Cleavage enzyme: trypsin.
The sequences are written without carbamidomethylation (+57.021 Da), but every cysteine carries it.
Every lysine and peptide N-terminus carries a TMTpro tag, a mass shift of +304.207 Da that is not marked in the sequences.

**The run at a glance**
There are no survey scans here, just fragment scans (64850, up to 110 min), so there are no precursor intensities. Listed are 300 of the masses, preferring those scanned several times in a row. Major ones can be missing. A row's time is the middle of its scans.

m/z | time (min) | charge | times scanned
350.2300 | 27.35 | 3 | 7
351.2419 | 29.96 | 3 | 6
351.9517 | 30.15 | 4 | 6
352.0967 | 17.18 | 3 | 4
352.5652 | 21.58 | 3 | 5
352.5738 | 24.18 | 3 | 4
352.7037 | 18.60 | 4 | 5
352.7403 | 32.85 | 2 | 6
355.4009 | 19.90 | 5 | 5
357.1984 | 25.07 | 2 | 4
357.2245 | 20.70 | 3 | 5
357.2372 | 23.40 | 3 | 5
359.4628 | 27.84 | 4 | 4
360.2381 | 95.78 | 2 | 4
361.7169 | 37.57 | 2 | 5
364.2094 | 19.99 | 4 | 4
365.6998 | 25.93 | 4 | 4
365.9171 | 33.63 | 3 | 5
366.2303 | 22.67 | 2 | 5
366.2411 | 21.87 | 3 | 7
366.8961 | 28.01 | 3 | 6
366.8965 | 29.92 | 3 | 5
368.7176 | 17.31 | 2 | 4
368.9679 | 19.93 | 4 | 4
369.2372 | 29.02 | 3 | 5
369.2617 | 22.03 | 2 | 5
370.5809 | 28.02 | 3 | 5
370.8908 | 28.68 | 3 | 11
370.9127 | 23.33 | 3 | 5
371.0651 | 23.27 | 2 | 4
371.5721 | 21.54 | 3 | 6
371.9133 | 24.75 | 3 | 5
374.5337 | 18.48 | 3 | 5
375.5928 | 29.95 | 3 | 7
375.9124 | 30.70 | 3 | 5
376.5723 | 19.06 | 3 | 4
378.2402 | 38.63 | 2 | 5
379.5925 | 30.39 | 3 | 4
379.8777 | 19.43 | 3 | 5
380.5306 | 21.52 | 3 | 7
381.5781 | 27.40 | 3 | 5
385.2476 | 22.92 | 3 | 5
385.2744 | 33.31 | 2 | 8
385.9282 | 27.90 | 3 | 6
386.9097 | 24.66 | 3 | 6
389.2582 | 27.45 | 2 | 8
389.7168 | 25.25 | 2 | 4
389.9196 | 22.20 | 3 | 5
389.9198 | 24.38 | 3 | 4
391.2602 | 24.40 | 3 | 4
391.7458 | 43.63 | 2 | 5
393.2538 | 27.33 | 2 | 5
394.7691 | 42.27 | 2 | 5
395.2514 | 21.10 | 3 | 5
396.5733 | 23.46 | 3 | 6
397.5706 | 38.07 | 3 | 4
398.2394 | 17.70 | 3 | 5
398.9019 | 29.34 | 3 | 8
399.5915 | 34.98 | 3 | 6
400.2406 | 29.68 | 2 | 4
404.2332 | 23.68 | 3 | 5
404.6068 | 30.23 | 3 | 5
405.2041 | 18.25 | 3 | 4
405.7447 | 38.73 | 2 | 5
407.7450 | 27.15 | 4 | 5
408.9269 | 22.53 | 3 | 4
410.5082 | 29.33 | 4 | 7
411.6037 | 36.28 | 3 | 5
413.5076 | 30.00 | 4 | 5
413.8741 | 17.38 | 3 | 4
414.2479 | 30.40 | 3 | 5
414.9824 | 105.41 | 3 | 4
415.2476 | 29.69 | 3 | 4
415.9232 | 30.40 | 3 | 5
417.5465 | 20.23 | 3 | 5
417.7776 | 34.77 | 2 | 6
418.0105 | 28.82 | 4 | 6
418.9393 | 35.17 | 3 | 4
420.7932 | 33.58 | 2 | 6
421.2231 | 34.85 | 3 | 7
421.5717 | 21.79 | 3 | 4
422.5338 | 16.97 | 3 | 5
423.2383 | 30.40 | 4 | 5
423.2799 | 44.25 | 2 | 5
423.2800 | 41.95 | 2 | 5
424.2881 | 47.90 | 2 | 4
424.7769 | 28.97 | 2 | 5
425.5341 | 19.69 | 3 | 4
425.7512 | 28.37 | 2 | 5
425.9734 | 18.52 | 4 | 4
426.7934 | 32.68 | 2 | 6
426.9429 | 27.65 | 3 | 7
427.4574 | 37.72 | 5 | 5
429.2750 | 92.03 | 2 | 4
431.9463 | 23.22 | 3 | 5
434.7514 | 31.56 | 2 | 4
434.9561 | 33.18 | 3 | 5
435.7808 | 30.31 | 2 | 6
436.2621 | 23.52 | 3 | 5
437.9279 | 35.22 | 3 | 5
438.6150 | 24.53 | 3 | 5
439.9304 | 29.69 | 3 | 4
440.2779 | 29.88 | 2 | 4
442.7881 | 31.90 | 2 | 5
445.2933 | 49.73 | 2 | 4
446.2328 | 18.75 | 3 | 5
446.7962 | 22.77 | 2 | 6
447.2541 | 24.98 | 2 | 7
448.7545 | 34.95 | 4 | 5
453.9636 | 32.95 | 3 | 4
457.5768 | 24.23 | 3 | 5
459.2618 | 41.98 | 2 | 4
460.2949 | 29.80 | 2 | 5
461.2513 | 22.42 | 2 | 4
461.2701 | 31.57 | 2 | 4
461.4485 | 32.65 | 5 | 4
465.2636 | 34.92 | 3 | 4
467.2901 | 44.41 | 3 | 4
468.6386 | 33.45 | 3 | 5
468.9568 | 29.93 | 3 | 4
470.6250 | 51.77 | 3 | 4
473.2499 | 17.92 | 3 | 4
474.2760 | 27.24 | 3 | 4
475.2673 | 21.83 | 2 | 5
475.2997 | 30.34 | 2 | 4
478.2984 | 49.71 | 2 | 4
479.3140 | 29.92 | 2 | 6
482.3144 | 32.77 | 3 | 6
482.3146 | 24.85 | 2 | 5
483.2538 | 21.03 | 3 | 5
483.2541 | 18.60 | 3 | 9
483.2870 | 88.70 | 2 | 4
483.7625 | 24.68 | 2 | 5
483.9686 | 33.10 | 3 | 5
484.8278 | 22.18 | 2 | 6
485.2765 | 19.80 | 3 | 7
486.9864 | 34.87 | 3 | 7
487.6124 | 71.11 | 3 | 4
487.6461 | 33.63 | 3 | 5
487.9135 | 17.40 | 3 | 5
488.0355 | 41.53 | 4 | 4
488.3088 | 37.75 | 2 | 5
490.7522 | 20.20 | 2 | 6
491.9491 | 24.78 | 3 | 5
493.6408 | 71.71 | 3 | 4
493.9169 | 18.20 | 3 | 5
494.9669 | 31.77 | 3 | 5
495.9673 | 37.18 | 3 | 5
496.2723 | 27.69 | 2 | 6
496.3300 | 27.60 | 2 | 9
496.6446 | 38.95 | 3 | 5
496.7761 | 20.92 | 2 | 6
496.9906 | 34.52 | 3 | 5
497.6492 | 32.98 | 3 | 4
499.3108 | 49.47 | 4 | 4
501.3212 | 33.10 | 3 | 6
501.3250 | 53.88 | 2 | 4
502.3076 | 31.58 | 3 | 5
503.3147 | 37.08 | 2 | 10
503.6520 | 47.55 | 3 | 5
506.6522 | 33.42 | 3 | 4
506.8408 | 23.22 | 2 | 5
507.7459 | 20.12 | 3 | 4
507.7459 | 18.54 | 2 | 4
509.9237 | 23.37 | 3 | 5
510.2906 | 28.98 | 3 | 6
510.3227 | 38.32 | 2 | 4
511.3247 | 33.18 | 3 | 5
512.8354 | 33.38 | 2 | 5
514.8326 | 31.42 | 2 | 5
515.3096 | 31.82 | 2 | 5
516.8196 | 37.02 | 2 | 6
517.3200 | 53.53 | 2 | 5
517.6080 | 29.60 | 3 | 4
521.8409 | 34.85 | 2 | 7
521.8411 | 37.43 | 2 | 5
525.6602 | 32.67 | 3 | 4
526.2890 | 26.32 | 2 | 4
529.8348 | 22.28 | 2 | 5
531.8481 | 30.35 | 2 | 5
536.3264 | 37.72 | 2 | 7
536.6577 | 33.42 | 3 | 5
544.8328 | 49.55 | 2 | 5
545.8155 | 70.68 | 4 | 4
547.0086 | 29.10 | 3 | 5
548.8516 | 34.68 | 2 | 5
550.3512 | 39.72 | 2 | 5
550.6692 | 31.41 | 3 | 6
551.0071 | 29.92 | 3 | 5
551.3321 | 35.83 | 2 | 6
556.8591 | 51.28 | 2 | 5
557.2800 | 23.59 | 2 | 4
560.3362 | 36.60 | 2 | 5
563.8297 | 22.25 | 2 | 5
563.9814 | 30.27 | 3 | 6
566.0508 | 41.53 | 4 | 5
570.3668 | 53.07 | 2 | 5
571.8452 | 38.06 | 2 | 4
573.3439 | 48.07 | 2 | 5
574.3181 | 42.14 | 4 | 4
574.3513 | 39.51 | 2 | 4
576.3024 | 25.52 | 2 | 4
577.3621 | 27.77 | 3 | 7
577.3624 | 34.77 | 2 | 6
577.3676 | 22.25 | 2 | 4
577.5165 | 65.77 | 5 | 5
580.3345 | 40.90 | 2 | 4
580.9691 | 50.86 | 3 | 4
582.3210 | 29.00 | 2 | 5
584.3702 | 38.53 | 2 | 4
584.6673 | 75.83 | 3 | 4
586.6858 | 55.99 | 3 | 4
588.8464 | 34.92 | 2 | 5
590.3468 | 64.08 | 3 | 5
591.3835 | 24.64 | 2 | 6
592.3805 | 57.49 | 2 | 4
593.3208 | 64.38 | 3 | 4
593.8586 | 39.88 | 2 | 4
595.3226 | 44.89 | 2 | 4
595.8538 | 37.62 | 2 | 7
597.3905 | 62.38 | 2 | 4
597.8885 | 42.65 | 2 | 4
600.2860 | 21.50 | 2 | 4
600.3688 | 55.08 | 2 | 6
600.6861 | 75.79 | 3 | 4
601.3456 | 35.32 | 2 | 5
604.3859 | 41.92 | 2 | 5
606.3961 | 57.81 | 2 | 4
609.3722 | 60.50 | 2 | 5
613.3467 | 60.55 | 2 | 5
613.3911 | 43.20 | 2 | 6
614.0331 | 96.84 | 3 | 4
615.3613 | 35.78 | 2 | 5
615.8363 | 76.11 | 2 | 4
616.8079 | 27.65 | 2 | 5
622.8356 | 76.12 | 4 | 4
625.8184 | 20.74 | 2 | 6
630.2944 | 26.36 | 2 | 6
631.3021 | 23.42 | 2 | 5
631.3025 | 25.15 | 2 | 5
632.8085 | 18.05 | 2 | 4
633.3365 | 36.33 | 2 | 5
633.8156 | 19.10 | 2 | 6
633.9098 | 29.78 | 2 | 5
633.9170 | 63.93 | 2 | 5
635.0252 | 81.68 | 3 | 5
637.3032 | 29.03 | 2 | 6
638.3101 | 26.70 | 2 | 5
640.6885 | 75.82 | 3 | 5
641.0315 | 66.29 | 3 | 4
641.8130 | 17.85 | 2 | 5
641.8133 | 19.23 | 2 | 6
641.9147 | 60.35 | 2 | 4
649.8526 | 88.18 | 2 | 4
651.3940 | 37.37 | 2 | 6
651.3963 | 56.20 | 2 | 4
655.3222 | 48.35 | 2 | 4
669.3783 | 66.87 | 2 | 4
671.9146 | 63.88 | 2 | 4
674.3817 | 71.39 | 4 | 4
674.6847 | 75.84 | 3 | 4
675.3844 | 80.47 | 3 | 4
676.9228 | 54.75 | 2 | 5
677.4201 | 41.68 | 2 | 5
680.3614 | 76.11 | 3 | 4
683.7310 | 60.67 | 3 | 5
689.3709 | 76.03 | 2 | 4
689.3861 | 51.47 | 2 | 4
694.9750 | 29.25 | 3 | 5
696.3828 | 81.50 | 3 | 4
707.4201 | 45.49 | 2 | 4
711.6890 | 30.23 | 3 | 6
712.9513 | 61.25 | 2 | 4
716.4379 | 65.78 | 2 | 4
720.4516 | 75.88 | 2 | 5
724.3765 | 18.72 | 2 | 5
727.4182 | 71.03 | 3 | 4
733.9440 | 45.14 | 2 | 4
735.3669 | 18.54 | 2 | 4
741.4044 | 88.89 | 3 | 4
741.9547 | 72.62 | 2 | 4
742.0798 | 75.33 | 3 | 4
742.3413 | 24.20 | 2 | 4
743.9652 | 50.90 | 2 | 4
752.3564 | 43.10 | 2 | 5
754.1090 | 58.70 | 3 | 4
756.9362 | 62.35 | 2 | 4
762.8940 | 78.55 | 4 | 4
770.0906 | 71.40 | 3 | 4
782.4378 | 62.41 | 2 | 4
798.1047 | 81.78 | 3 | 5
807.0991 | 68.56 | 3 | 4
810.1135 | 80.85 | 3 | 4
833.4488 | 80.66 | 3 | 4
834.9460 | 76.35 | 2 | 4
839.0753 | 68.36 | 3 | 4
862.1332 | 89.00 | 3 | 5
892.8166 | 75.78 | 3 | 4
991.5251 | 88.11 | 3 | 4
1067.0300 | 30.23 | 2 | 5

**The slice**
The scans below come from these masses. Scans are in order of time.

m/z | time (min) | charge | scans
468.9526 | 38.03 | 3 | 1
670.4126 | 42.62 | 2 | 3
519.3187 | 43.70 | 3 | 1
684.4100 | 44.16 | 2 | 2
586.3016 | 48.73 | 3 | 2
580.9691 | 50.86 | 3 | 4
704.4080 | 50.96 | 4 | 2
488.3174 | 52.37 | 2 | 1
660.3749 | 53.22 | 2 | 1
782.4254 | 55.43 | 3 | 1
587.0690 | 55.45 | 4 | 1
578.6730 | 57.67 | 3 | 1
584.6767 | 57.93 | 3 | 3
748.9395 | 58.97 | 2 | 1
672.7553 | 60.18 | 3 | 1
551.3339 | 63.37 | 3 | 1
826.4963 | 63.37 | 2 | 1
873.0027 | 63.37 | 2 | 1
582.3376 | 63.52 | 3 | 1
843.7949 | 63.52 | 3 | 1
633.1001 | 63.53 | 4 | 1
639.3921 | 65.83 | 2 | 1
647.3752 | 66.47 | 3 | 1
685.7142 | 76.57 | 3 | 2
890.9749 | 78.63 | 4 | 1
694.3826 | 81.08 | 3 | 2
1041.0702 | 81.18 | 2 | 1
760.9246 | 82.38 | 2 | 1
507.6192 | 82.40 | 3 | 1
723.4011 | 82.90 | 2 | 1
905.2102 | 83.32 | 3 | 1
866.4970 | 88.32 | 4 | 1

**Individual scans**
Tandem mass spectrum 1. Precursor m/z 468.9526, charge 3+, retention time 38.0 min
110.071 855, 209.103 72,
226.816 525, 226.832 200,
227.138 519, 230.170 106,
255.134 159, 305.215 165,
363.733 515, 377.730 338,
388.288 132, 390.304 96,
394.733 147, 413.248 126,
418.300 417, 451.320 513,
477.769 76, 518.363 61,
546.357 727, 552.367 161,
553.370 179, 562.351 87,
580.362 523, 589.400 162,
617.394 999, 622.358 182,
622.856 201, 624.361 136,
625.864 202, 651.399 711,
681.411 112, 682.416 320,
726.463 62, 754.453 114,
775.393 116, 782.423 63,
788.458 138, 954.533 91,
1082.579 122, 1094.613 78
Leading candidate: LQAHAEK 99%
Peak identities:
- y1 +K, 451.320
- y2 +E, 580.362
- y3 +A, 651.399
- y4 +H, 788.458
- y4²⁺, 394.733
- b1 +L, 418.300
- b2 +Q, 546.357
- b3 +A, 617.394
- b4 +H, 754.453
- b4²⁺, 377.730
- b5²⁺ +A, 413.248
- b6 +E, 954.533
- b6²⁺, 477.769
- y2-H2O, 562.351
- a1, 390.304
- a2, 518.363
- a3, 589.400
- a4, 726.463
- int(AH), 209.103
- Imm-H, 110.071
- intact tag, 305.215

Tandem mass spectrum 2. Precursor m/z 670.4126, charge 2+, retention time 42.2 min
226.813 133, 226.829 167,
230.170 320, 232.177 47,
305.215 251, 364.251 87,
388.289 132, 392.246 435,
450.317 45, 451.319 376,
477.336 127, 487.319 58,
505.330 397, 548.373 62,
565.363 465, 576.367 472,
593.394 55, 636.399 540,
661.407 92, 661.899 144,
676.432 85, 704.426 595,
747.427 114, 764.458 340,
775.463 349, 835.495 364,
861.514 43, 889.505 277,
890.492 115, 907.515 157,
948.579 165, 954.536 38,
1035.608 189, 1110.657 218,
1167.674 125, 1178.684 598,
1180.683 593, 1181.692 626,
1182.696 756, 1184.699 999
Leading candidate: SLAQANK 99%
Peak identities:
- y1 +K, 451.319
- y2 +N, 565.363
- y3 +A, 636.399
- y4 +Q, 764.458
- y5 +A, 835.495
- y6 +L, 948.579
- b1 +S, 392.246
- b2 +L, 505.330
- b3 +A, 576.367
- b4 +Q, 704.426
- b5 +A, 775.463
- b6 +N, 889.505
- y4-NH3, 747.427
- b2-H2O, 487.319
- a1, 364.251
- a2, 477.336
- a3, 548.373
- a4, 676.432
- a6, 861.514
- p-H2O²⁺, 661.407
- p-NH3²⁺, 661.899
- intact tag, 305.215

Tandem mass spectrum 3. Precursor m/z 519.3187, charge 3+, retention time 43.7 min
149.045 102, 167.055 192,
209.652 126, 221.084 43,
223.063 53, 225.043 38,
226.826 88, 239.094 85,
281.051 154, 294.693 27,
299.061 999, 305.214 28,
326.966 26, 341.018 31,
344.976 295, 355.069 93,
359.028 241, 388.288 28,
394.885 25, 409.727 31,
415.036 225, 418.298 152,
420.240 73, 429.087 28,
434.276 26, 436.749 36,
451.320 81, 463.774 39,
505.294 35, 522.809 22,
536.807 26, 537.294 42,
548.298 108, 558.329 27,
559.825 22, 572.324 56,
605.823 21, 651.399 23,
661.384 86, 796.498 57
Leading candidate: unidentified

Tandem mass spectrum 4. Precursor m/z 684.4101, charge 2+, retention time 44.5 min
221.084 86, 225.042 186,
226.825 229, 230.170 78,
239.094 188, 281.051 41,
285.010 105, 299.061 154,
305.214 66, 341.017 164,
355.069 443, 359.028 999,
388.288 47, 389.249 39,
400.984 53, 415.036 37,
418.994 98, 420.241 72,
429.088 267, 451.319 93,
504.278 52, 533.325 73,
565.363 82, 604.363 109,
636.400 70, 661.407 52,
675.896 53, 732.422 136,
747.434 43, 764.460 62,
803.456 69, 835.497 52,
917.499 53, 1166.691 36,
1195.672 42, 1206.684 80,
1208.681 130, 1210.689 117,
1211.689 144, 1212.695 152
Relative to scan 2, the neutral mass is about 28.00 Da heavier. Shared peaks include that scan's y1, y2, y3, y4 and y5. Moved by the same mass: that scan's b1 to 420.241, b2 to 533.325, b3 to 604.363, b4 to 732.422, b5 to 803.456.
Leading candidate: S(+27.99)LAQANK 90%
Peak identities:
- y1 +K, 451.319
- y2 +N, 565.363
- y3 +A, 636.400
- y4 +Q, 764.460
- y5 +A, 835.497
- b1 +S(+27.99), 420.241
- b2 +L, 533.325
- b3 +A, 604.363
- b4 +Q, 732.422
- b5 +A, 803.456
- b6 +N, 917.499
- y4-NH3, 747.434
- p-NH3²⁺, 675.896
- intact tag, 305.214

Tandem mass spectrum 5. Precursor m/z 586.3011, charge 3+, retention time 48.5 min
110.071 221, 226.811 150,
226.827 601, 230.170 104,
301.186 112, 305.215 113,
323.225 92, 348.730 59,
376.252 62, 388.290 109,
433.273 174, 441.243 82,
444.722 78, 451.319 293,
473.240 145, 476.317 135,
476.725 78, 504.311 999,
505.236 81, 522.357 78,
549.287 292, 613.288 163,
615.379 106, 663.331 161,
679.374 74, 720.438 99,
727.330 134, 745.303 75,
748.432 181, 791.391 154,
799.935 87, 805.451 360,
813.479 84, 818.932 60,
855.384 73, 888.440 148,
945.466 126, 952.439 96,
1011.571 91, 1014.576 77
Leading candidate: AGAPFGPGANPM(+15.99)HGR 99%
Peak identities:
- y5, 613.288
- y6 +N, 727.330
- y8 +GA, 855.384
- y9 +P, 952.439
- y9²⁺, 476.725
- y10²⁺ +G, 505.236
- b1 +A, 376.252
- b2 +G, 433.273
- b3 +A, 504.311
- b5 +PF, 748.432
- b6 +G, 805.451
- y5-CH4SO, 549.287
- y6-CH4SO, 663.331
- y8-CH4SO, 791.391
- y9-CH4SO, 888.440
- y10-CH4SO, 945.466
- y10-CH4SO²⁺, 473.240
- a3, 476.317
- a5, 720.438
- Imm-H, 110.071
- intact tag, 305.215

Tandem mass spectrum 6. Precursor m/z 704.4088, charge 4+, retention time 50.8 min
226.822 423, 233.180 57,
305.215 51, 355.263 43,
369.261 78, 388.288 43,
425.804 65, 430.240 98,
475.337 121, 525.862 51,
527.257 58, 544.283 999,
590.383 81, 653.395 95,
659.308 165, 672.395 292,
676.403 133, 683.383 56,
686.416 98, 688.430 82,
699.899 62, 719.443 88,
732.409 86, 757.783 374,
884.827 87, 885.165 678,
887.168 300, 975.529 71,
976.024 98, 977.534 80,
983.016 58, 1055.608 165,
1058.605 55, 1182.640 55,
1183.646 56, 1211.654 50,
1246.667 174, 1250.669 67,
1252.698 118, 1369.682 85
Leading candidate: KIVTEGDKSSVVN(+0.98)NPTGR 99%
Peak identities:
- y4, 430.240
- y5 +N, 544.283
- y6 +N(+0.98), 659.308
- y11²⁺, 732.409
- y16²⁺, 983.016
- b1²⁺ +K, 369.261
- b2²⁺ +I, 425.804
- b3²⁺ +V, 475.337
- b4²⁺ +T, 525.862
- b5²⁺ +E, 590.383
- b7²⁺ +GD, 676.403
- b10³⁺ +KSS, 653.395
- b11³⁺ +V, 686.416
- b12³⁺ +V, 719.443
- b13³⁺ +N(+0.98), 757.783
- y5-NH3, 527.257
- p-H2O⁴⁺, 699.899
- intact tag, 305.215

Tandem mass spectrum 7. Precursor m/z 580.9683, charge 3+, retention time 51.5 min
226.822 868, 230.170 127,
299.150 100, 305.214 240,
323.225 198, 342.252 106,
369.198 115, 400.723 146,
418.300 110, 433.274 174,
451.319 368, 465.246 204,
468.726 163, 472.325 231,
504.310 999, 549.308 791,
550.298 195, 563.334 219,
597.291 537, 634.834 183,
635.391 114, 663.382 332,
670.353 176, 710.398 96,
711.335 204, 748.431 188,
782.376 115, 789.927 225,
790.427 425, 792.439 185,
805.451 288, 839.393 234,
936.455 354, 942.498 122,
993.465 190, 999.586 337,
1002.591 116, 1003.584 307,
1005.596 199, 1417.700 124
Compared with scan 5, the neutral mass is about 16.00 Da lighter. Shared peaks include that scan's b2, b3, b5 and b6. Shifted by that mass, divided by the ion's charge: that scan's y5 to 597.291, y6 to 711.335, y8 to 839.393, y9 to 936.455, y9²⁺ to 468.726.
Leading candidate: AGAPFGPGANPMHGR 99%
Peak identities:
- y3 +HGR, 369.198
- y5 +PM, 597.291
- y5²⁺, 299.150
- y6 +N, 711.335
- y7 +A, 782.376
- y8 +G, 839.393
- y9 +P, 936.455
- y9²⁺, 468.726
- y10 +G, 993.465
- b2 +AG, 433.274
- b3 +A, 504.310
- b5 +PF, 748.431
- b6 +G, 805.451
- intact tag, 305.214

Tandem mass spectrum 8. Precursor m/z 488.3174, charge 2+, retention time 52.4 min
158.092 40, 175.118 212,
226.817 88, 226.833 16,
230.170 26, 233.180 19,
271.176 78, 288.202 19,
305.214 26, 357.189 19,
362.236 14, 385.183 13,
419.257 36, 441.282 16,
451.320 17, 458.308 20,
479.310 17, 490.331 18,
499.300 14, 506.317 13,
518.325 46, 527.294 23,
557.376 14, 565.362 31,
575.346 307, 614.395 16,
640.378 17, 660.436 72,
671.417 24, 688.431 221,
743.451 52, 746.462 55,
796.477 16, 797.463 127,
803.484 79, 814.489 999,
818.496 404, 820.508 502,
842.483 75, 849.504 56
Leading candidate: GGVGILR 99%
Peak identities:
- y1 +R, 175.118
- y2 +L, 288.202
- y4 +GI, 458.308
- y5 +V, 557.376
- y6 +G, 614.395
- b1 +G, 362.236
- b2 +G, 419.257
- b3 +V, 518.325
- b4 +G, 575.346
- b5 +I, 688.431
- y1-NH3, 158.092
- y2-NH3, 271.176
- y4-NH3, 441.282
- a3, 490.331
- a5, 660.436
- p-H2O²⁺, 479.310
- intact tag, 305.214

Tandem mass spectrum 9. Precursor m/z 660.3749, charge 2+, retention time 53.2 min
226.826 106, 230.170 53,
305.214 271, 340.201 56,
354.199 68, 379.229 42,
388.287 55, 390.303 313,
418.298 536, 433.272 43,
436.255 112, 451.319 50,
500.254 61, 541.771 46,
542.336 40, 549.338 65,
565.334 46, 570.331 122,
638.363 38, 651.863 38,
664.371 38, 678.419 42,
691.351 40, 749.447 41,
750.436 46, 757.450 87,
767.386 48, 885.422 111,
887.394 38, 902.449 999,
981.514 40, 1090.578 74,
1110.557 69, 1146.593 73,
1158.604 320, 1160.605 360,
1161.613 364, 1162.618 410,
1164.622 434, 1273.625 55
Leading candidate: IPNAGMGTVR 90%
Peak identities:
- y7, 691.351
- y9 +PN, 902.449
- b1 +I, 418.298
- b5, 757.450
- y9-NH3, 885.422
- a1, 390.303
- p-NH3²⁺, 651.863
- intact tag, 305.214
Likely co-fragmented peptide: QHHYETIVMGASFR [z=3] - b2 570.331, y7 767.386, y9 981.514, y10 1110.557, y11 1273.625

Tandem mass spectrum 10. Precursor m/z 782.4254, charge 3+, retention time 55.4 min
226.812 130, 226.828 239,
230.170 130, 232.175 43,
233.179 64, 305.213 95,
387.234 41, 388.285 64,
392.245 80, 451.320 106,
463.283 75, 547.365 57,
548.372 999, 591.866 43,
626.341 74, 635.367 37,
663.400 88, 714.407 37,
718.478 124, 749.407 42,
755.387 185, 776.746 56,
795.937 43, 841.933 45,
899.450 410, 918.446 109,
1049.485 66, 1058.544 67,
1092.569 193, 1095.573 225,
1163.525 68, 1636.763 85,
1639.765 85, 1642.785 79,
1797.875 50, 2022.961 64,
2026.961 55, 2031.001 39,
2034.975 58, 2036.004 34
Leading candidate: SAYEYMNSKDPK 99%
Peak identities:
- y1 +K, 451.320
- y2 +P, 548.372
- y3 +D, 663.400
- y5²⁺ +SK, 591.866
- y7²⁺ +MN, 714.407
- y8²⁺ +Y, 795.937
- b1 +S, 392.245
- b2 +A, 463.283
- b3 +Y, 626.341
- b4 +E, 755.387
- b5 +Y, 918.446
- b6 +M, 1049.485
- b7 +N, 1163.525
- b9²⁺ +SK, 841.933
- b10 +D, 1797.875
- b10²⁺, 899.450
- p-NH3³⁺, 776.746
- int(SKD), 635.367
- int(NSKD), 749.407
- intact tag, 305.213

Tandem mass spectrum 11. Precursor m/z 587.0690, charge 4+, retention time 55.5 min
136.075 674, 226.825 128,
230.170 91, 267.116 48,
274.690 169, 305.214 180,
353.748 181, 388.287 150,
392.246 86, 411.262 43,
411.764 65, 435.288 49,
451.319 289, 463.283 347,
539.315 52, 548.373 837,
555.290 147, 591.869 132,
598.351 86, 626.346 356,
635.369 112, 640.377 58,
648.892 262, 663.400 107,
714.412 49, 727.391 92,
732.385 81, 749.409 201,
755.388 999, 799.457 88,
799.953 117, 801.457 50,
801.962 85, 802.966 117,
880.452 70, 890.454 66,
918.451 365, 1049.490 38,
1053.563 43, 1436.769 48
The same neutral mass as scan 10, at another charge and at about the same time. Recurring here: that scan's b4, b5, b6, y1, y2, y3, y5²⁺ and y7²⁺.
Leading candidate: SAYEYMNSKDPK 99%
Peak identities:
- y1 +K, 451.319
- y2 +P, 548.373
- y2²⁺, 274.690
- y3 +D, 663.400
- y5²⁺ +SK, 591.869
- y6²⁺ +N, 648.892
- y7²⁺ +M, 714.412
- b1 +S, 392.246
- b2 +A, 463.283
- b3 +Y, 626.346
- b4 +E, 755.388
- b5 +Y, 918.451
- b6 +M, 1049.490
- y6-NH3²⁺, 640.377
- b10-H2O²⁺, 890.454
- a2, 435.288
- a3, 598.351
- a4, 727.391
- int(SKD), 635.369
- int(NSKD), 749.409
- Imm-Y, 136.075
- intact tag, 305.214

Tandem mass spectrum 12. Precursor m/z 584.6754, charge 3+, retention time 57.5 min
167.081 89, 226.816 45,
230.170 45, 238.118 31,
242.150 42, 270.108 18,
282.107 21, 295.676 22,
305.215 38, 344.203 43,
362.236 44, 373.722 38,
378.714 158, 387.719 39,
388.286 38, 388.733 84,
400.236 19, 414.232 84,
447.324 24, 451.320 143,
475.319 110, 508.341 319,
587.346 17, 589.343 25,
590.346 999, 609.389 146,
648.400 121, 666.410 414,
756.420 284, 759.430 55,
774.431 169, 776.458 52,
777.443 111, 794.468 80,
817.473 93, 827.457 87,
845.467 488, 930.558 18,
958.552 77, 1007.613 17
Leading candidate: GLDPSAIQGTGK 99%
Peak identities:
- y1 +K, 451.320
- y2 +G, 508.341
- y3 +T, 609.389
- y4 +G, 666.410
- y5 +Q, 794.468
- b1 +G, 362.236
- b2 +L, 475.319
- b3 +D, 590.346
- b5 +PS, 774.431
- b6 +A, 845.467
- b7 +I, 958.552
- y4-H2O, 648.400
- y5-H2O, 776.458
- y5-NH3, 777.443
- y5-H2O²⁺, 388.733
- b5-H2O, 756.420
- b6-H2O, 827.457
- a2, 447.324
- a6, 817.473
- a7, 930.558
- int(IQ), 242.150
- intact tag, 305.215

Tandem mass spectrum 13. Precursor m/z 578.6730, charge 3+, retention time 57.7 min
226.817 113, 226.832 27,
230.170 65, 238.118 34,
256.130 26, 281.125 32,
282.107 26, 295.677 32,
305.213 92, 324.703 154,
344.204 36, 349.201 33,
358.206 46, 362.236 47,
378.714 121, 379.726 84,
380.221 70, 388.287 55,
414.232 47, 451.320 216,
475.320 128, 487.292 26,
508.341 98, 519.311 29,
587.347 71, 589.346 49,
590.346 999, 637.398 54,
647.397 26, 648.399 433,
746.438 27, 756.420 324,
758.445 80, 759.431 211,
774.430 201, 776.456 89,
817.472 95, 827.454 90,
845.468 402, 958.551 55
Against scan 12, this peptide measures about 18.01 Da lighter. Recurring here: that scan's b1, b2, b3, b5, b6, b7, y1 and y2. Shifted by that mass: scan 12's y4 to 648.399, y5 to 776.456.
Leading candidate: GLDPSAIQGT(-18.01)GK 90%
Peak identities:
- y1 +K, 451.320
- y2 +G, 508.341
- y4 +GT(-18.01), 648.399
- y4²⁺, 324.703
- y5 +Q, 776.456
- b1 +G, 362.236
- b2 +L, 475.320
- b3 +D, 590.346
- b5 +PS, 774.430
- b6 +A, 845.468
- b7 +I, 958.551
- y5-H2O, 758.445
- y5-NH3, 759.431
- y5-H2O²⁺, 379.726
- y5-NH3²⁺, 380.221
- b5-H2O, 756.420
- b6-H2O, 827.454
- a5, 746.438
- a6, 817.472
- int(PSA-H2O), 238.118
- int(PSA), 256.130
- intact tag, 305.213

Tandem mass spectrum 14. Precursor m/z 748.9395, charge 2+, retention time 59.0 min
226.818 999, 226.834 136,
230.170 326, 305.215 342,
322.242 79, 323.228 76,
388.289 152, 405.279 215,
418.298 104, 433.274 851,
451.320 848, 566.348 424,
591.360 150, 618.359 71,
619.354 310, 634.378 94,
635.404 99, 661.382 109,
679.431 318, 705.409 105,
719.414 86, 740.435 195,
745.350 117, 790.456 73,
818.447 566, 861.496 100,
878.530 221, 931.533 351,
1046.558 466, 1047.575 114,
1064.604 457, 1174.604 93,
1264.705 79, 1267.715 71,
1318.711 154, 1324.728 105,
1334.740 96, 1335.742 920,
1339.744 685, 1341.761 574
Leading candidate: QWQAIDK 98%
Peak identities:
- y1 +K, 451.320
- y2 +D, 566.348
- y3 +I, 679.431
- y5 +QA, 878.530
- y6 +W, 1064.604
- b1 +Q, 433.274
- b2 +W, 619.354
- b4 +QA, 818.447
- b5 +I, 931.533
- b6 +D, 1046.558
- y5-NH3, 861.496
- y6-NH3, 1047.575
- a1, 405.279
- a2, 591.360
- a3, 719.414
- a4, 790.456
- intact tag, 305.215

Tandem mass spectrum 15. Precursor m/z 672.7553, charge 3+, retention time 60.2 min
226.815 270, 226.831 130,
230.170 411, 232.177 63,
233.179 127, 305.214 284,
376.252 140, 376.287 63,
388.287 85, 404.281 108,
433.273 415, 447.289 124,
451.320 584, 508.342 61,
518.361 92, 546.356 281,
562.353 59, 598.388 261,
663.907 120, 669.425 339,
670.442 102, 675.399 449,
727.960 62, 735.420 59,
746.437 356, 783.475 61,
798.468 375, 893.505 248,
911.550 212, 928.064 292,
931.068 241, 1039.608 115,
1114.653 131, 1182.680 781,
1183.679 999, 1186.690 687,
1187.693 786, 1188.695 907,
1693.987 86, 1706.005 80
Leading candidate: GTVSKEELLK 15% / ISTELKGVEK 15%
Peak identities (first sequence):
- y1 +K, 451.320
- y7²⁺, 727.960
- b3 +GTV, 562.353
- b9²⁺, 783.475
- intact tag, 305.214
Likely co-fragmented peptide: AAVEAFK [z=2] - b2 447.289, b3 546.356, y2 598.388, y3 669.425, b4 675.399, b5 746.437, y4 798.468, b6 893.505

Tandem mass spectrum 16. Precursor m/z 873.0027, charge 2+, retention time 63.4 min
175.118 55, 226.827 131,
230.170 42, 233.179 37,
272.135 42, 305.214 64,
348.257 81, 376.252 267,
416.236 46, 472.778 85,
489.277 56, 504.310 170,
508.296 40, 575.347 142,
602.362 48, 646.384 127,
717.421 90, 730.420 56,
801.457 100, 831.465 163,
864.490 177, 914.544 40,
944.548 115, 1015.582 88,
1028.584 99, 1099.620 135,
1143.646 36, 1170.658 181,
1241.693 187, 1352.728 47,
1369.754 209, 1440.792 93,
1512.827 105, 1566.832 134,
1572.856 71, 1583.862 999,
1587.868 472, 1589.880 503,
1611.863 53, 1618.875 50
Leading candidate: AQAAANIAQLTVNR 99%
Peak identities:
- y1 +R, 175.118
- y4 +TVN, 489.277
- y5 +L, 602.362
- y6 +Q, 730.420
- y7 +A, 801.457
- y8 +I, 914.544
- y9 +N, 1028.584
- y10 +A, 1099.620
- y11 +A, 1170.658
- y12 +A, 1241.693
- y13 +Q, 1369.754
- b1 +A, 376.252
- b2 +Q, 504.310
- b3 +A, 575.347
- b4 +A, 646.384
- b5 +A, 717.421
- b6 +N, 831.465
- b7 +I, 944.548
- b8 +A, 1015.582
- b9 +Q, 1143.646
- y2-NH3, 272.135
- y13-NH3, 1352.728
- a1, 348.257
- p-NH3²⁺, 864.490
- intact tag, 305.214

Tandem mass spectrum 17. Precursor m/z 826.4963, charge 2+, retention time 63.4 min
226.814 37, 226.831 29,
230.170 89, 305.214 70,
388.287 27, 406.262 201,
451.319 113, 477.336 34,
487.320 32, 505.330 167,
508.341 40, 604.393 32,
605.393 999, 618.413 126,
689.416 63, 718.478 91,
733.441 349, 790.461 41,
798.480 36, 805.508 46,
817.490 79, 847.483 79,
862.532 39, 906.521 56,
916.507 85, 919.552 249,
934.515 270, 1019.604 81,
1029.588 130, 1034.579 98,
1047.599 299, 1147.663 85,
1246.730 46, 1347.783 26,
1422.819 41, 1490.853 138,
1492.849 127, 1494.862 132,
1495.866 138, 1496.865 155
Leading candidate: TVLDGGSLPGK 99%
Peak identities:
- y1 +K, 451.319
- y2 +G, 508.341
- y3 +P, 605.393
- y4 +L, 718.478
- y5 +S, 805.508
- y6 +G, 862.532
- y7 +G, 919.552
- y8 +D, 1034.579
- y9 +L, 1147.663
- y10 +V, 1246.730
- b1 +T, 406.262
- b2 +V, 505.330
- b3 +L, 618.413
- b4 +D, 733.441
- b5 +G, 790.461
- b6 +G, 847.483
- b7 +S, 934.515
- b8 +L, 1047.599
- b2-H2O, 487.320
- b7-H2O, 916.507
- b8-H2O, 1029.588
- a2, 477.336
- a7, 906.521
- a8, 1019.604
- p-H2O²⁺, 817.490
- intact tag, 305.214

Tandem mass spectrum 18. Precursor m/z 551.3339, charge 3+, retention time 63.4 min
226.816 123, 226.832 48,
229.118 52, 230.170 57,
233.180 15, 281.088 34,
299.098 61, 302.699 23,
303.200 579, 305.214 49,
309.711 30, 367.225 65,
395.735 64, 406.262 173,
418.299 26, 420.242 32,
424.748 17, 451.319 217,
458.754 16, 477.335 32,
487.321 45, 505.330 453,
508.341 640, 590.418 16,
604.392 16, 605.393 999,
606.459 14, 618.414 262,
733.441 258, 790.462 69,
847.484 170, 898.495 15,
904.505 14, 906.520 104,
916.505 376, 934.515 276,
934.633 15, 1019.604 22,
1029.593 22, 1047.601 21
Same neutral mass as scan 17, at another charge and at about the same time. The peaks in common include scan 17's b4, b5, b6, b7, b8, y1, y2 and y3.
Leading candidate: TVLDGGSLPGK 99%
Peak identities:
- y1 +K, 451.319
- y2 +G, 508.341
- y3 +P, 605.393
- y3²⁺, 303.200
- b1 +T, 406.262
- b2 +V, 505.330
- b3 +L, 618.414
- b4 +D, 733.441
- b5 +G, 790.462
- b6 +G, 847.484
- b7 +S, 934.515
- b8 +L, 1047.601
- b2-H2O, 487.321
- b7-H2O, 916.505
- b8-H2O, 1029.593
- a2, 477.335
- a3, 590.418
- a7, 906.520
- a8, 1019.604
- int(LD), 229.118
- intact tag, 305.214

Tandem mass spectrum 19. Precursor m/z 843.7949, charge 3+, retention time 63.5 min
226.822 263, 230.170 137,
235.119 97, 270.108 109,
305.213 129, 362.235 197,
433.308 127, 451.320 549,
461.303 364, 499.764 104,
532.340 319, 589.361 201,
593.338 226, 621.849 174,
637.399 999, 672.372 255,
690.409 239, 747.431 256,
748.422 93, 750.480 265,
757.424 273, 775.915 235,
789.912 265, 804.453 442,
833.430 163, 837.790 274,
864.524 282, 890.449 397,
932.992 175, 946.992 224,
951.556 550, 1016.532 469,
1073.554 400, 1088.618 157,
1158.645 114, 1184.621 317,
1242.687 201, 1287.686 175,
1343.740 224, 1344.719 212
Leading candidate: GVAGTGGPDGITGPHSNIWK 99%
Peak identities:
- y1 +K, 451.320
- y2 +W, 637.399
- y3 +I, 750.480
- y4 +N, 864.524
- y5 +S, 951.556
- y6 +H, 1088.618
- y7²⁺ +P, 593.338
- y8 +G, 1242.687
- y8²⁺, 621.849
- y9 +T, 1343.740
- y9²⁺, 672.372
- y11²⁺ +GI, 757.424
- b1 +G, 362.235
- b2 +V, 461.303
- b3 +A, 532.340
- b4 +G, 589.361
- b5 +T, 690.409
- b6 +G, 747.431
- b7 +G, 804.453
- b9 +PD, 1016.532
- b10 +G, 1073.554
- b12 +IT, 1287.686
- b15²⁺ +GPH, 789.912
- b16²⁺ +S, 833.430
- b17²⁺ +N, 890.449
- b18²⁺ +I, 946.992
- y11-H2O²⁺, 748.422
- a2, 433.308
- p-H2O³⁺, 837.790
- int(PH), 235.119
- int(GPD), 270.108
- intact tag, 305.213

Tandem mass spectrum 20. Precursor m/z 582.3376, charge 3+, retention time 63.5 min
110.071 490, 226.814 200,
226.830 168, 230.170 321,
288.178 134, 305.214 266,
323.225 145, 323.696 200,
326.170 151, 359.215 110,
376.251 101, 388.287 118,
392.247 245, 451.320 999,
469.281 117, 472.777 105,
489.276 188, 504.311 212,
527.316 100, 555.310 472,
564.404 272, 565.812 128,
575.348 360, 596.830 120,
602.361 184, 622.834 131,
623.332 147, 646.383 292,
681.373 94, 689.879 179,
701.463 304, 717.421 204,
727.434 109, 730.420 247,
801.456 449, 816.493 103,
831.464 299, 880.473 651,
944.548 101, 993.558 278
Same neutral mass as scan 16, in a different charge state and at about the same time. Recurring here: scan 16's b4, b5, b6, b7, y4, y5, y6 and y7.
Leading candidate: AQAAANIAQLTVNR 99%
Peak identities:
- y4, 489.276
- y5 +L, 602.361
- y6 +Q, 730.420
- y7 +A, 801.456
- b1 +A, 376.251
- b2 +Q, 504.311
- b3 +A, 575.348
- b4 +A, 646.383
- b5 +A, 717.421
- b6 +N, 831.464
- b7 +I, 944.548
- intact tag, 305.214

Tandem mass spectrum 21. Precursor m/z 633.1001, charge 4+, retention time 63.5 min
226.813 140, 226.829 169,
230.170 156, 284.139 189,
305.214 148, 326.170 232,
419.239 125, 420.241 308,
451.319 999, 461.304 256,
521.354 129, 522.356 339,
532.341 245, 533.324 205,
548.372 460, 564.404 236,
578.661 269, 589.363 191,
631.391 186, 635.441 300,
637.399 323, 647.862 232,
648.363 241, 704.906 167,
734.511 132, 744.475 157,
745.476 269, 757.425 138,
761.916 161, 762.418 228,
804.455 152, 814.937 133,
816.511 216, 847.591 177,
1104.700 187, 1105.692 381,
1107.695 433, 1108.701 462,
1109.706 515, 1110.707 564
The same neutral mass as scan 19, in a different charge state and at about the same time. Recurring here: that scan's b2, b3, b4, b7, y1, y2 and y11²⁺.
Leading candidate: GVAGTGGPDGITGPHSNIWK 90%
Peak identities:
- y1 +K, 451.319
- y2 +W, 637.399
- y11²⁺, 757.425
- y12²⁺ +D, 814.937
- b2 +GV, 461.304
- b3 +A, 532.341
- b4 +G, 589.363
- b7 +TGG, 804.455
- intact tag, 305.214

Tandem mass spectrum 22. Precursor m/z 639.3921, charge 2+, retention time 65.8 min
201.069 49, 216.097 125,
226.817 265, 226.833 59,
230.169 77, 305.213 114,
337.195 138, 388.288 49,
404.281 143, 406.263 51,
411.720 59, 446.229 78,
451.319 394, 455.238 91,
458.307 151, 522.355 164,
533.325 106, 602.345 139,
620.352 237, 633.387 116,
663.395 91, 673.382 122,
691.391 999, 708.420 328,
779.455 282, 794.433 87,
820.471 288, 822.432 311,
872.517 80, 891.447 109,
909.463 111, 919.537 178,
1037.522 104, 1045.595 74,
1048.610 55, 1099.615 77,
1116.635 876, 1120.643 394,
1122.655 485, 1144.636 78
Leading candidate: TTLAEVIAR 90%
Peak identities:
- y4, 458.307
- y8, 872.517
- b1 +T, 406.263
- b5, 820.471
- b6 +V, 919.537
- intact tag, 305.213

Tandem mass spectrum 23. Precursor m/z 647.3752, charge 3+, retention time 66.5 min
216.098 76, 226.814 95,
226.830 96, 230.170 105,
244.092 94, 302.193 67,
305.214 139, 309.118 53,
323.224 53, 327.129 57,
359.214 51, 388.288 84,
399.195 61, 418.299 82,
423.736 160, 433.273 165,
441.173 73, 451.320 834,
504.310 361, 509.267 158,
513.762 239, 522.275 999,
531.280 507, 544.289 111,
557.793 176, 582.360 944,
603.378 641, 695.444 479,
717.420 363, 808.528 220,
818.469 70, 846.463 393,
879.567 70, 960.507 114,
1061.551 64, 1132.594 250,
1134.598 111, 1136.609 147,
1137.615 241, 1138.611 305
Leading candidate: QAVNENTALLMK 99%
Peak identities:
- y1 +K, 451.320
- y2 +M, 582.360
- y3 +L, 695.444
- y4 +L, 808.528
- y5 +A, 879.567
- b1 +Q, 433.273
- b2 +A, 504.310
- b3 +V, 603.378
- b4 +N, 717.420
- b5 +E, 846.463
- b6 +N, 960.507
- b7 +T, 1061.551
- b8 +A, 1132.594
- a5, 818.469
- int(NT), 216.098
- int(NE), 244.092
- intact tag, 305.214

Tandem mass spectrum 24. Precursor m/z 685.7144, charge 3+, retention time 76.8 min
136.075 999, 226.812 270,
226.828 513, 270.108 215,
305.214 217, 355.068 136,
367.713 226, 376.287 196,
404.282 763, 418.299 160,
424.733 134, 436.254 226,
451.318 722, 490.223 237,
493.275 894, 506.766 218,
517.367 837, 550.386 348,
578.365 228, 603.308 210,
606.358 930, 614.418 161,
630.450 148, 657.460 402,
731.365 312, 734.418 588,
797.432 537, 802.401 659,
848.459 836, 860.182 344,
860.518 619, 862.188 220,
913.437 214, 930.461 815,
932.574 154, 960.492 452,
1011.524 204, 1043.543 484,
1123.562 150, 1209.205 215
Leading candidate: ISYEYYPDGLVK 99%
Peak identities:
- y1 +K, 451.318
- y2 +V, 550.386
- y6, 932.574
- b1 +I, 418.299
- b4 +SYE, 797.432
- b5 +Y, 960.492
- b6 +Y, 1123.562
- int(PDG), 270.108
- Imm-Y, 136.075
- intact tag, 305.214

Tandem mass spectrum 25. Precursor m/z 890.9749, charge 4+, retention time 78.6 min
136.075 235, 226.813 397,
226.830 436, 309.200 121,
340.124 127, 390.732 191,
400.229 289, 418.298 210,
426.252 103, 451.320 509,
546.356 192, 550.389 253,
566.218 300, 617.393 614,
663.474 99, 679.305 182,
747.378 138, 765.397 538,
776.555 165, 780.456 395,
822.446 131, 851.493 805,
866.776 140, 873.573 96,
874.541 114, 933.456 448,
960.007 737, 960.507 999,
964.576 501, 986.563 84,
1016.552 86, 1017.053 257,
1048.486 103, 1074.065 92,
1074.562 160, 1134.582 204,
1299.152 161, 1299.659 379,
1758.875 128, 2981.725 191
Leading candidate: LQAYALPESHDIPQNKVDWAFEPQR 99%
Peak identities:
- y3 +PQR, 400.229
- y6 +AFE, 747.378
- y7 +W, 933.456
- y8 +D, 1048.486
- y13²⁺, 960.007
- y14²⁺ +I, 1016.552
- y15²⁺ +D, 1074.065
- y19²⁺, 1299.152
- b1 +L, 418.298
- b2 +Q, 546.356
- b3 +A, 617.393
- b4 +Y, 780.456
- b5 +A, 851.493
- b6 +L, 964.576
- b11²⁺, 765.397
- int(SHD), 340.124
- int(PESHD), 566.218
- int(PESHDI), 679.305
- int(PQNKVD), 986.563
- Imm-Y, 136.075
- y13²⁺+i, 960.507
- y15²⁺+i, 1074.562
- y19²⁺+i, 1299.659

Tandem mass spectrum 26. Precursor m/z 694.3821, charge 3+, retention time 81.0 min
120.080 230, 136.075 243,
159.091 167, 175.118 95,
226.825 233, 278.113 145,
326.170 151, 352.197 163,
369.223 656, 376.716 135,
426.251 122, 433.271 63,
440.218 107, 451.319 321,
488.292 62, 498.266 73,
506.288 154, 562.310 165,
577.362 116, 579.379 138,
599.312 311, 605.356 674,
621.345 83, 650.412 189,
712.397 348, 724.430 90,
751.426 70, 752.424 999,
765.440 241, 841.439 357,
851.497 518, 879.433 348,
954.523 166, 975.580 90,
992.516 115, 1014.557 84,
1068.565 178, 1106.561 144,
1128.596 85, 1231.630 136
Leading candidate: QEMWINPLDAQK 99%
Peak identities:
- y1 +K, 451.319
- y2 +Q, 579.379
- y3 +A, 650.412
- y4 +D, 765.440
- y6 +PL, 975.580
- y6²⁺, 488.292
- b1 +Q, 433.271
- b2 +E, 562.310
- b4 +MW, 879.433
- b5 +I, 992.516
- b6 +N, 1106.561
- int(PLD), 326.170
- Imm-W, 159.091

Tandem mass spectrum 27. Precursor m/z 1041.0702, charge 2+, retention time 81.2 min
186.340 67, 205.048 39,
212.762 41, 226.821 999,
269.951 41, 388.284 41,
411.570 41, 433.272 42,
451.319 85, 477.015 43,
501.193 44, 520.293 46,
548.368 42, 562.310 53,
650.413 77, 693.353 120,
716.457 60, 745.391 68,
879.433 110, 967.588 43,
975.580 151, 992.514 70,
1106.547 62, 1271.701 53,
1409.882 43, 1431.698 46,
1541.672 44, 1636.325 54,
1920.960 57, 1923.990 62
Same neutral mass as scan 26, at another charge and at about the same time. Shared peaks include that scan's b1, b2, b4, b5, y1, y3 and y6.
Leading candidate: QEMWINPLDAQK 99%
Peak identities:
- y1 +K, 451.319
- y3 +AQ, 650.413
- y6 +PLD, 975.580
- b1 +Q, 433.272
- b2 +E, 562.310
- b3 +M, 693.353
- b4 +W, 879.433
- b5 +I, 992.514

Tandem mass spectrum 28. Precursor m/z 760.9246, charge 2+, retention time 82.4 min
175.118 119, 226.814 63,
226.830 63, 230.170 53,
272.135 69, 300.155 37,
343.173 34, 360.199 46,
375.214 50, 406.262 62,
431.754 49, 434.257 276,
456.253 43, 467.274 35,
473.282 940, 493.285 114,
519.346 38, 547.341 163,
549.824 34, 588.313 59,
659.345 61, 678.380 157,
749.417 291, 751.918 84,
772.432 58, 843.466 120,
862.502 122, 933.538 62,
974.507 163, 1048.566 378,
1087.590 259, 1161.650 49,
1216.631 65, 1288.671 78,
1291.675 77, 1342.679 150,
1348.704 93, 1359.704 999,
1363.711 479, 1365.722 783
Leading candidate: EIMALADLANR 99%
Peak identities:
- y1 +R, 175.118
- y3 +AN, 360.199
- y4 +L, 473.282
- y5 +D, 588.313
- y6 +A, 659.345
- y7 +L, 772.432
- y8 +A, 843.466
- y9 +M, 974.507
- y10 +I, 1087.590
- b1 +E, 434.257
- b2 +I, 547.341
- b3 +M, 678.380
- b4 +A, 749.417
- b5 +L, 862.502
- b6 +A, 933.538
- b7 +D, 1048.566
- b8 +L, 1161.650
- y2-NH3, 272.135
- y3-NH3, 343.173
- y4-NH3, 456.253
- a1, 406.262
- a2, 519.346
- p-H2O²⁺, 751.918
- int(LAD), 300.155

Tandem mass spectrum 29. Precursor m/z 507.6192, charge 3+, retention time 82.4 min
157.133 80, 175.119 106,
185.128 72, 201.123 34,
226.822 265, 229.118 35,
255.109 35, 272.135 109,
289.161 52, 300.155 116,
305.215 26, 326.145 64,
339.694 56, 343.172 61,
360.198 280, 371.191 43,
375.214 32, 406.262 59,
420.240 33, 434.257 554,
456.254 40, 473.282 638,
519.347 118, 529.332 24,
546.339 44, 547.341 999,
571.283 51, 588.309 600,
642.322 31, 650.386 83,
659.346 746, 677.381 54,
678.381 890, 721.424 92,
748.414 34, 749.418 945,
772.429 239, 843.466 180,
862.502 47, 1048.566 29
Same neutral mass as scan 28, in a different charge state and at about the same time. Shared peaks include scan 28's b7, y1, y3, y4, y5, y6, y7 and y8.
Leading candidate: EIMALADLANR 99%
Peak identities:
- y1 +R, 175.119
- y2 +N, 289.161
- y3 +A, 360.198
- y4 +L, 473.282
- y5 +D, 588.309
- y6 +A, 659.346
- y7 +L, 772.429
- y8 +A, 843.466
- b1 +E, 434.257
- b2 +I, 547.341
- b3 +M, 678.381
- b4 +A, 749.418
- b5 +L, 862.502
- b7 +AD, 1048.566
- y2-NH3, 272.135
- y3-NH3, 343.172
- y4-NH3, 456.254
- y5-NH3, 571.283
- y6-NH3, 642.322
- b2-H2O, 529.332
- a1, 406.262
- a2, 519.347
- a3, 650.386
- a4, 721.424
- int(AL-CO), 157.133
- int(AL), 185.128
- int(DL-CO), 201.123
- int(DL), 229.118
- int(LAD), 300.155
- int(ALAD), 371.191
- intact tag, 305.215

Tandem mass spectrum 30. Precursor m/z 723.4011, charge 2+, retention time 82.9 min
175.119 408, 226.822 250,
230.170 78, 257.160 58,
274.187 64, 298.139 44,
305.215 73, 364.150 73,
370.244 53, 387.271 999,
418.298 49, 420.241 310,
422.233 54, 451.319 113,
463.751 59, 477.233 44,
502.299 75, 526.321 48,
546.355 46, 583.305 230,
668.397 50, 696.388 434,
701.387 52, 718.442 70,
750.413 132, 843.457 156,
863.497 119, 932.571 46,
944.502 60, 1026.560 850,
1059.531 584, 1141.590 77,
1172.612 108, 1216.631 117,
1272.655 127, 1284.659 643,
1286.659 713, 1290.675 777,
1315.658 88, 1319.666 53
Leading candidate: DYIFTDLVR 99%
Peak identities:
- y1 +R, 175.119
- y2 +V, 274.187
- y3 +L, 387.271
- y4 +D, 502.299
- y6 +FT, 750.413
- y7 +I, 863.497
- y8 +Y, 1026.560
- b1 +D, 420.241
- b2 +Y, 583.305
- b3 +I, 696.388
- b4 +F, 843.457
- b5 +T, 944.502
- b6 +D, 1059.531
- b7 +L, 1172.612
- y2-NH3, 257.160
- y3-NH3, 370.244
- a3, 668.397
- int(FTD), 364.150
- int(IFTD), 477.233
- intact tag, 305.215

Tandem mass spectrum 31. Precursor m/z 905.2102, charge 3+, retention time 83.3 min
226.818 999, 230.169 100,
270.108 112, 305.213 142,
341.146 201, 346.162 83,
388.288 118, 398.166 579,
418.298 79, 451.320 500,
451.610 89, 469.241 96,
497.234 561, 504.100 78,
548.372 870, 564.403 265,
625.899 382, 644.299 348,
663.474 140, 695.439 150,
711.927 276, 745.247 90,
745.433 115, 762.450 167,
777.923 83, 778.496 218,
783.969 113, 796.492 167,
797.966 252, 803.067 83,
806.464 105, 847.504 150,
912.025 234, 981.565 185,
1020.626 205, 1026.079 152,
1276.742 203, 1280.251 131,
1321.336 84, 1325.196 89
Leading candidate: AKLTLN(+0.98)GDTAVELDVLK 95%
Peak identities:
- y1 +K, 451.320
- y2 +L, 564.403
- y3 +V, 663.474
- y4 +D, 778.496
- y6 +EL, 1020.626
- b6²⁺, 625.899
- b8²⁺ +GD, 711.927
- b9²⁺ +T, 762.450
- b10²⁺ +A, 797.966
- b11²⁺ +V, 847.504
- b12²⁺ +E, 912.025
- b14²⁺ +LD, 1026.079
- intact tag, 305.213

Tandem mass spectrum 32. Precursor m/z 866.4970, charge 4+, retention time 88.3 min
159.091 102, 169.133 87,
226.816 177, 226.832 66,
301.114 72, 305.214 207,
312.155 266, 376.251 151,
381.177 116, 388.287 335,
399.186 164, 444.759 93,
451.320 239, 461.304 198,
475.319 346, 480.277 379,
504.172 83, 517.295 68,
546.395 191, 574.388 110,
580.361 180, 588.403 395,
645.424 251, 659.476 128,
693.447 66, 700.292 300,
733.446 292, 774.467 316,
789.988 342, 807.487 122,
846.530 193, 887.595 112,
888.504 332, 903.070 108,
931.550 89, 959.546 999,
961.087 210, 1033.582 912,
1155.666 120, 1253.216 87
Leading candidate: AVLGENAPVDSWDLILKPENLEK 99%
Peak identities:
- y1 +K, 451.320
- y2 +E, 580.361
- y3 +L, 693.447
- y4 +N, 807.487
- y6 +PE, 1033.582
- y6²⁺, 517.295
- y7²⁺ +K, 733.446
- y8²⁺ +L, 789.988
- y9²⁺ +I, 846.530
- y10²⁺ +L, 903.070
- b1 +A, 376.251
- b2 +V, 475.319
- b3 +L, 588.403
- b4 +G, 645.424
- b5 +E, 774.467
- b6 +N, 888.504
- b7 +A, 959.546
- b9 +PV, 1155.666
- a7, 931.550
- int(GEN), 301.114
- int(PVD), 312.155
- int(PVDS), 399.186
- int(DSWD), 504.172
- int(LK), 546.395
- int(ILK), 659.476
- int(PVDSWD), 700.292
- Imm-W, 159.091
- intact tag, 305.214

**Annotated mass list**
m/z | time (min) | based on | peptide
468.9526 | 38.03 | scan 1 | LQAHAEK
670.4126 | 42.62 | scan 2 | SLAQANK
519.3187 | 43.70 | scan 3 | no label
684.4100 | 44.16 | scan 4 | S(+27.99)LAQANK
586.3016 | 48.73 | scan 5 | AGAPFGPGANPM(+15.99)HGR
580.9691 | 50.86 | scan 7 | AGAPFGPGANPMHGR
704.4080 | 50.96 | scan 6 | KIVTEGDKSSVVN(+0.98)NPTGR
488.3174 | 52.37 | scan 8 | GGVGILR
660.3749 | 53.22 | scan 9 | IPNAGMGTVR
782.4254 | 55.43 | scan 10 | SAYEYMNSKDPK
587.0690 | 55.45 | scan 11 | SAYEYMNSKDPK
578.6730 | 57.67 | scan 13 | GLDPSAIQGT(-18.01)GK
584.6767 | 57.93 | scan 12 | GLDPSAIQGTGK
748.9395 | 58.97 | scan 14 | QWQAIDK
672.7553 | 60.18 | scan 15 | GTVSKEELLK (only a guess)
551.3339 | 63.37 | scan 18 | TVLDGGSLPGK
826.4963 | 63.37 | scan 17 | TVLDGGSLPGK
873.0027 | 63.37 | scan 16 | AQAAANIAQLTVNR
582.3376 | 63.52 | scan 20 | AQAAANIAQLTVNR
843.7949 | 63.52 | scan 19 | GVAGTGGPDGITGPHSNIWK
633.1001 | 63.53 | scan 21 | GVAGTGGPDGITGPHSNIWK
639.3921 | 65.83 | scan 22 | TTLAEVIAR
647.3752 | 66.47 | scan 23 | QAVNENTALLMK
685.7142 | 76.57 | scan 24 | ISYEYYPDGLVK
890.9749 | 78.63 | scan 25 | LQAYALPESHDIPQNKVDWAFEPQR
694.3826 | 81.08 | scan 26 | QEMWINPLDAQK
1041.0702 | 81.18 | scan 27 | QEMWINPLDAQK
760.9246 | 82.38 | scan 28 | EIMALADLANR
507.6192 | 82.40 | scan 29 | EIMALADLANR
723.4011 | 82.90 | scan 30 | DYIFTDLVR
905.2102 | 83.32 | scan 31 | AKLTLN(+0.98)GDTAVELDVLK
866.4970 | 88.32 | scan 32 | AVLGENAPVDSWDLILKPENLEK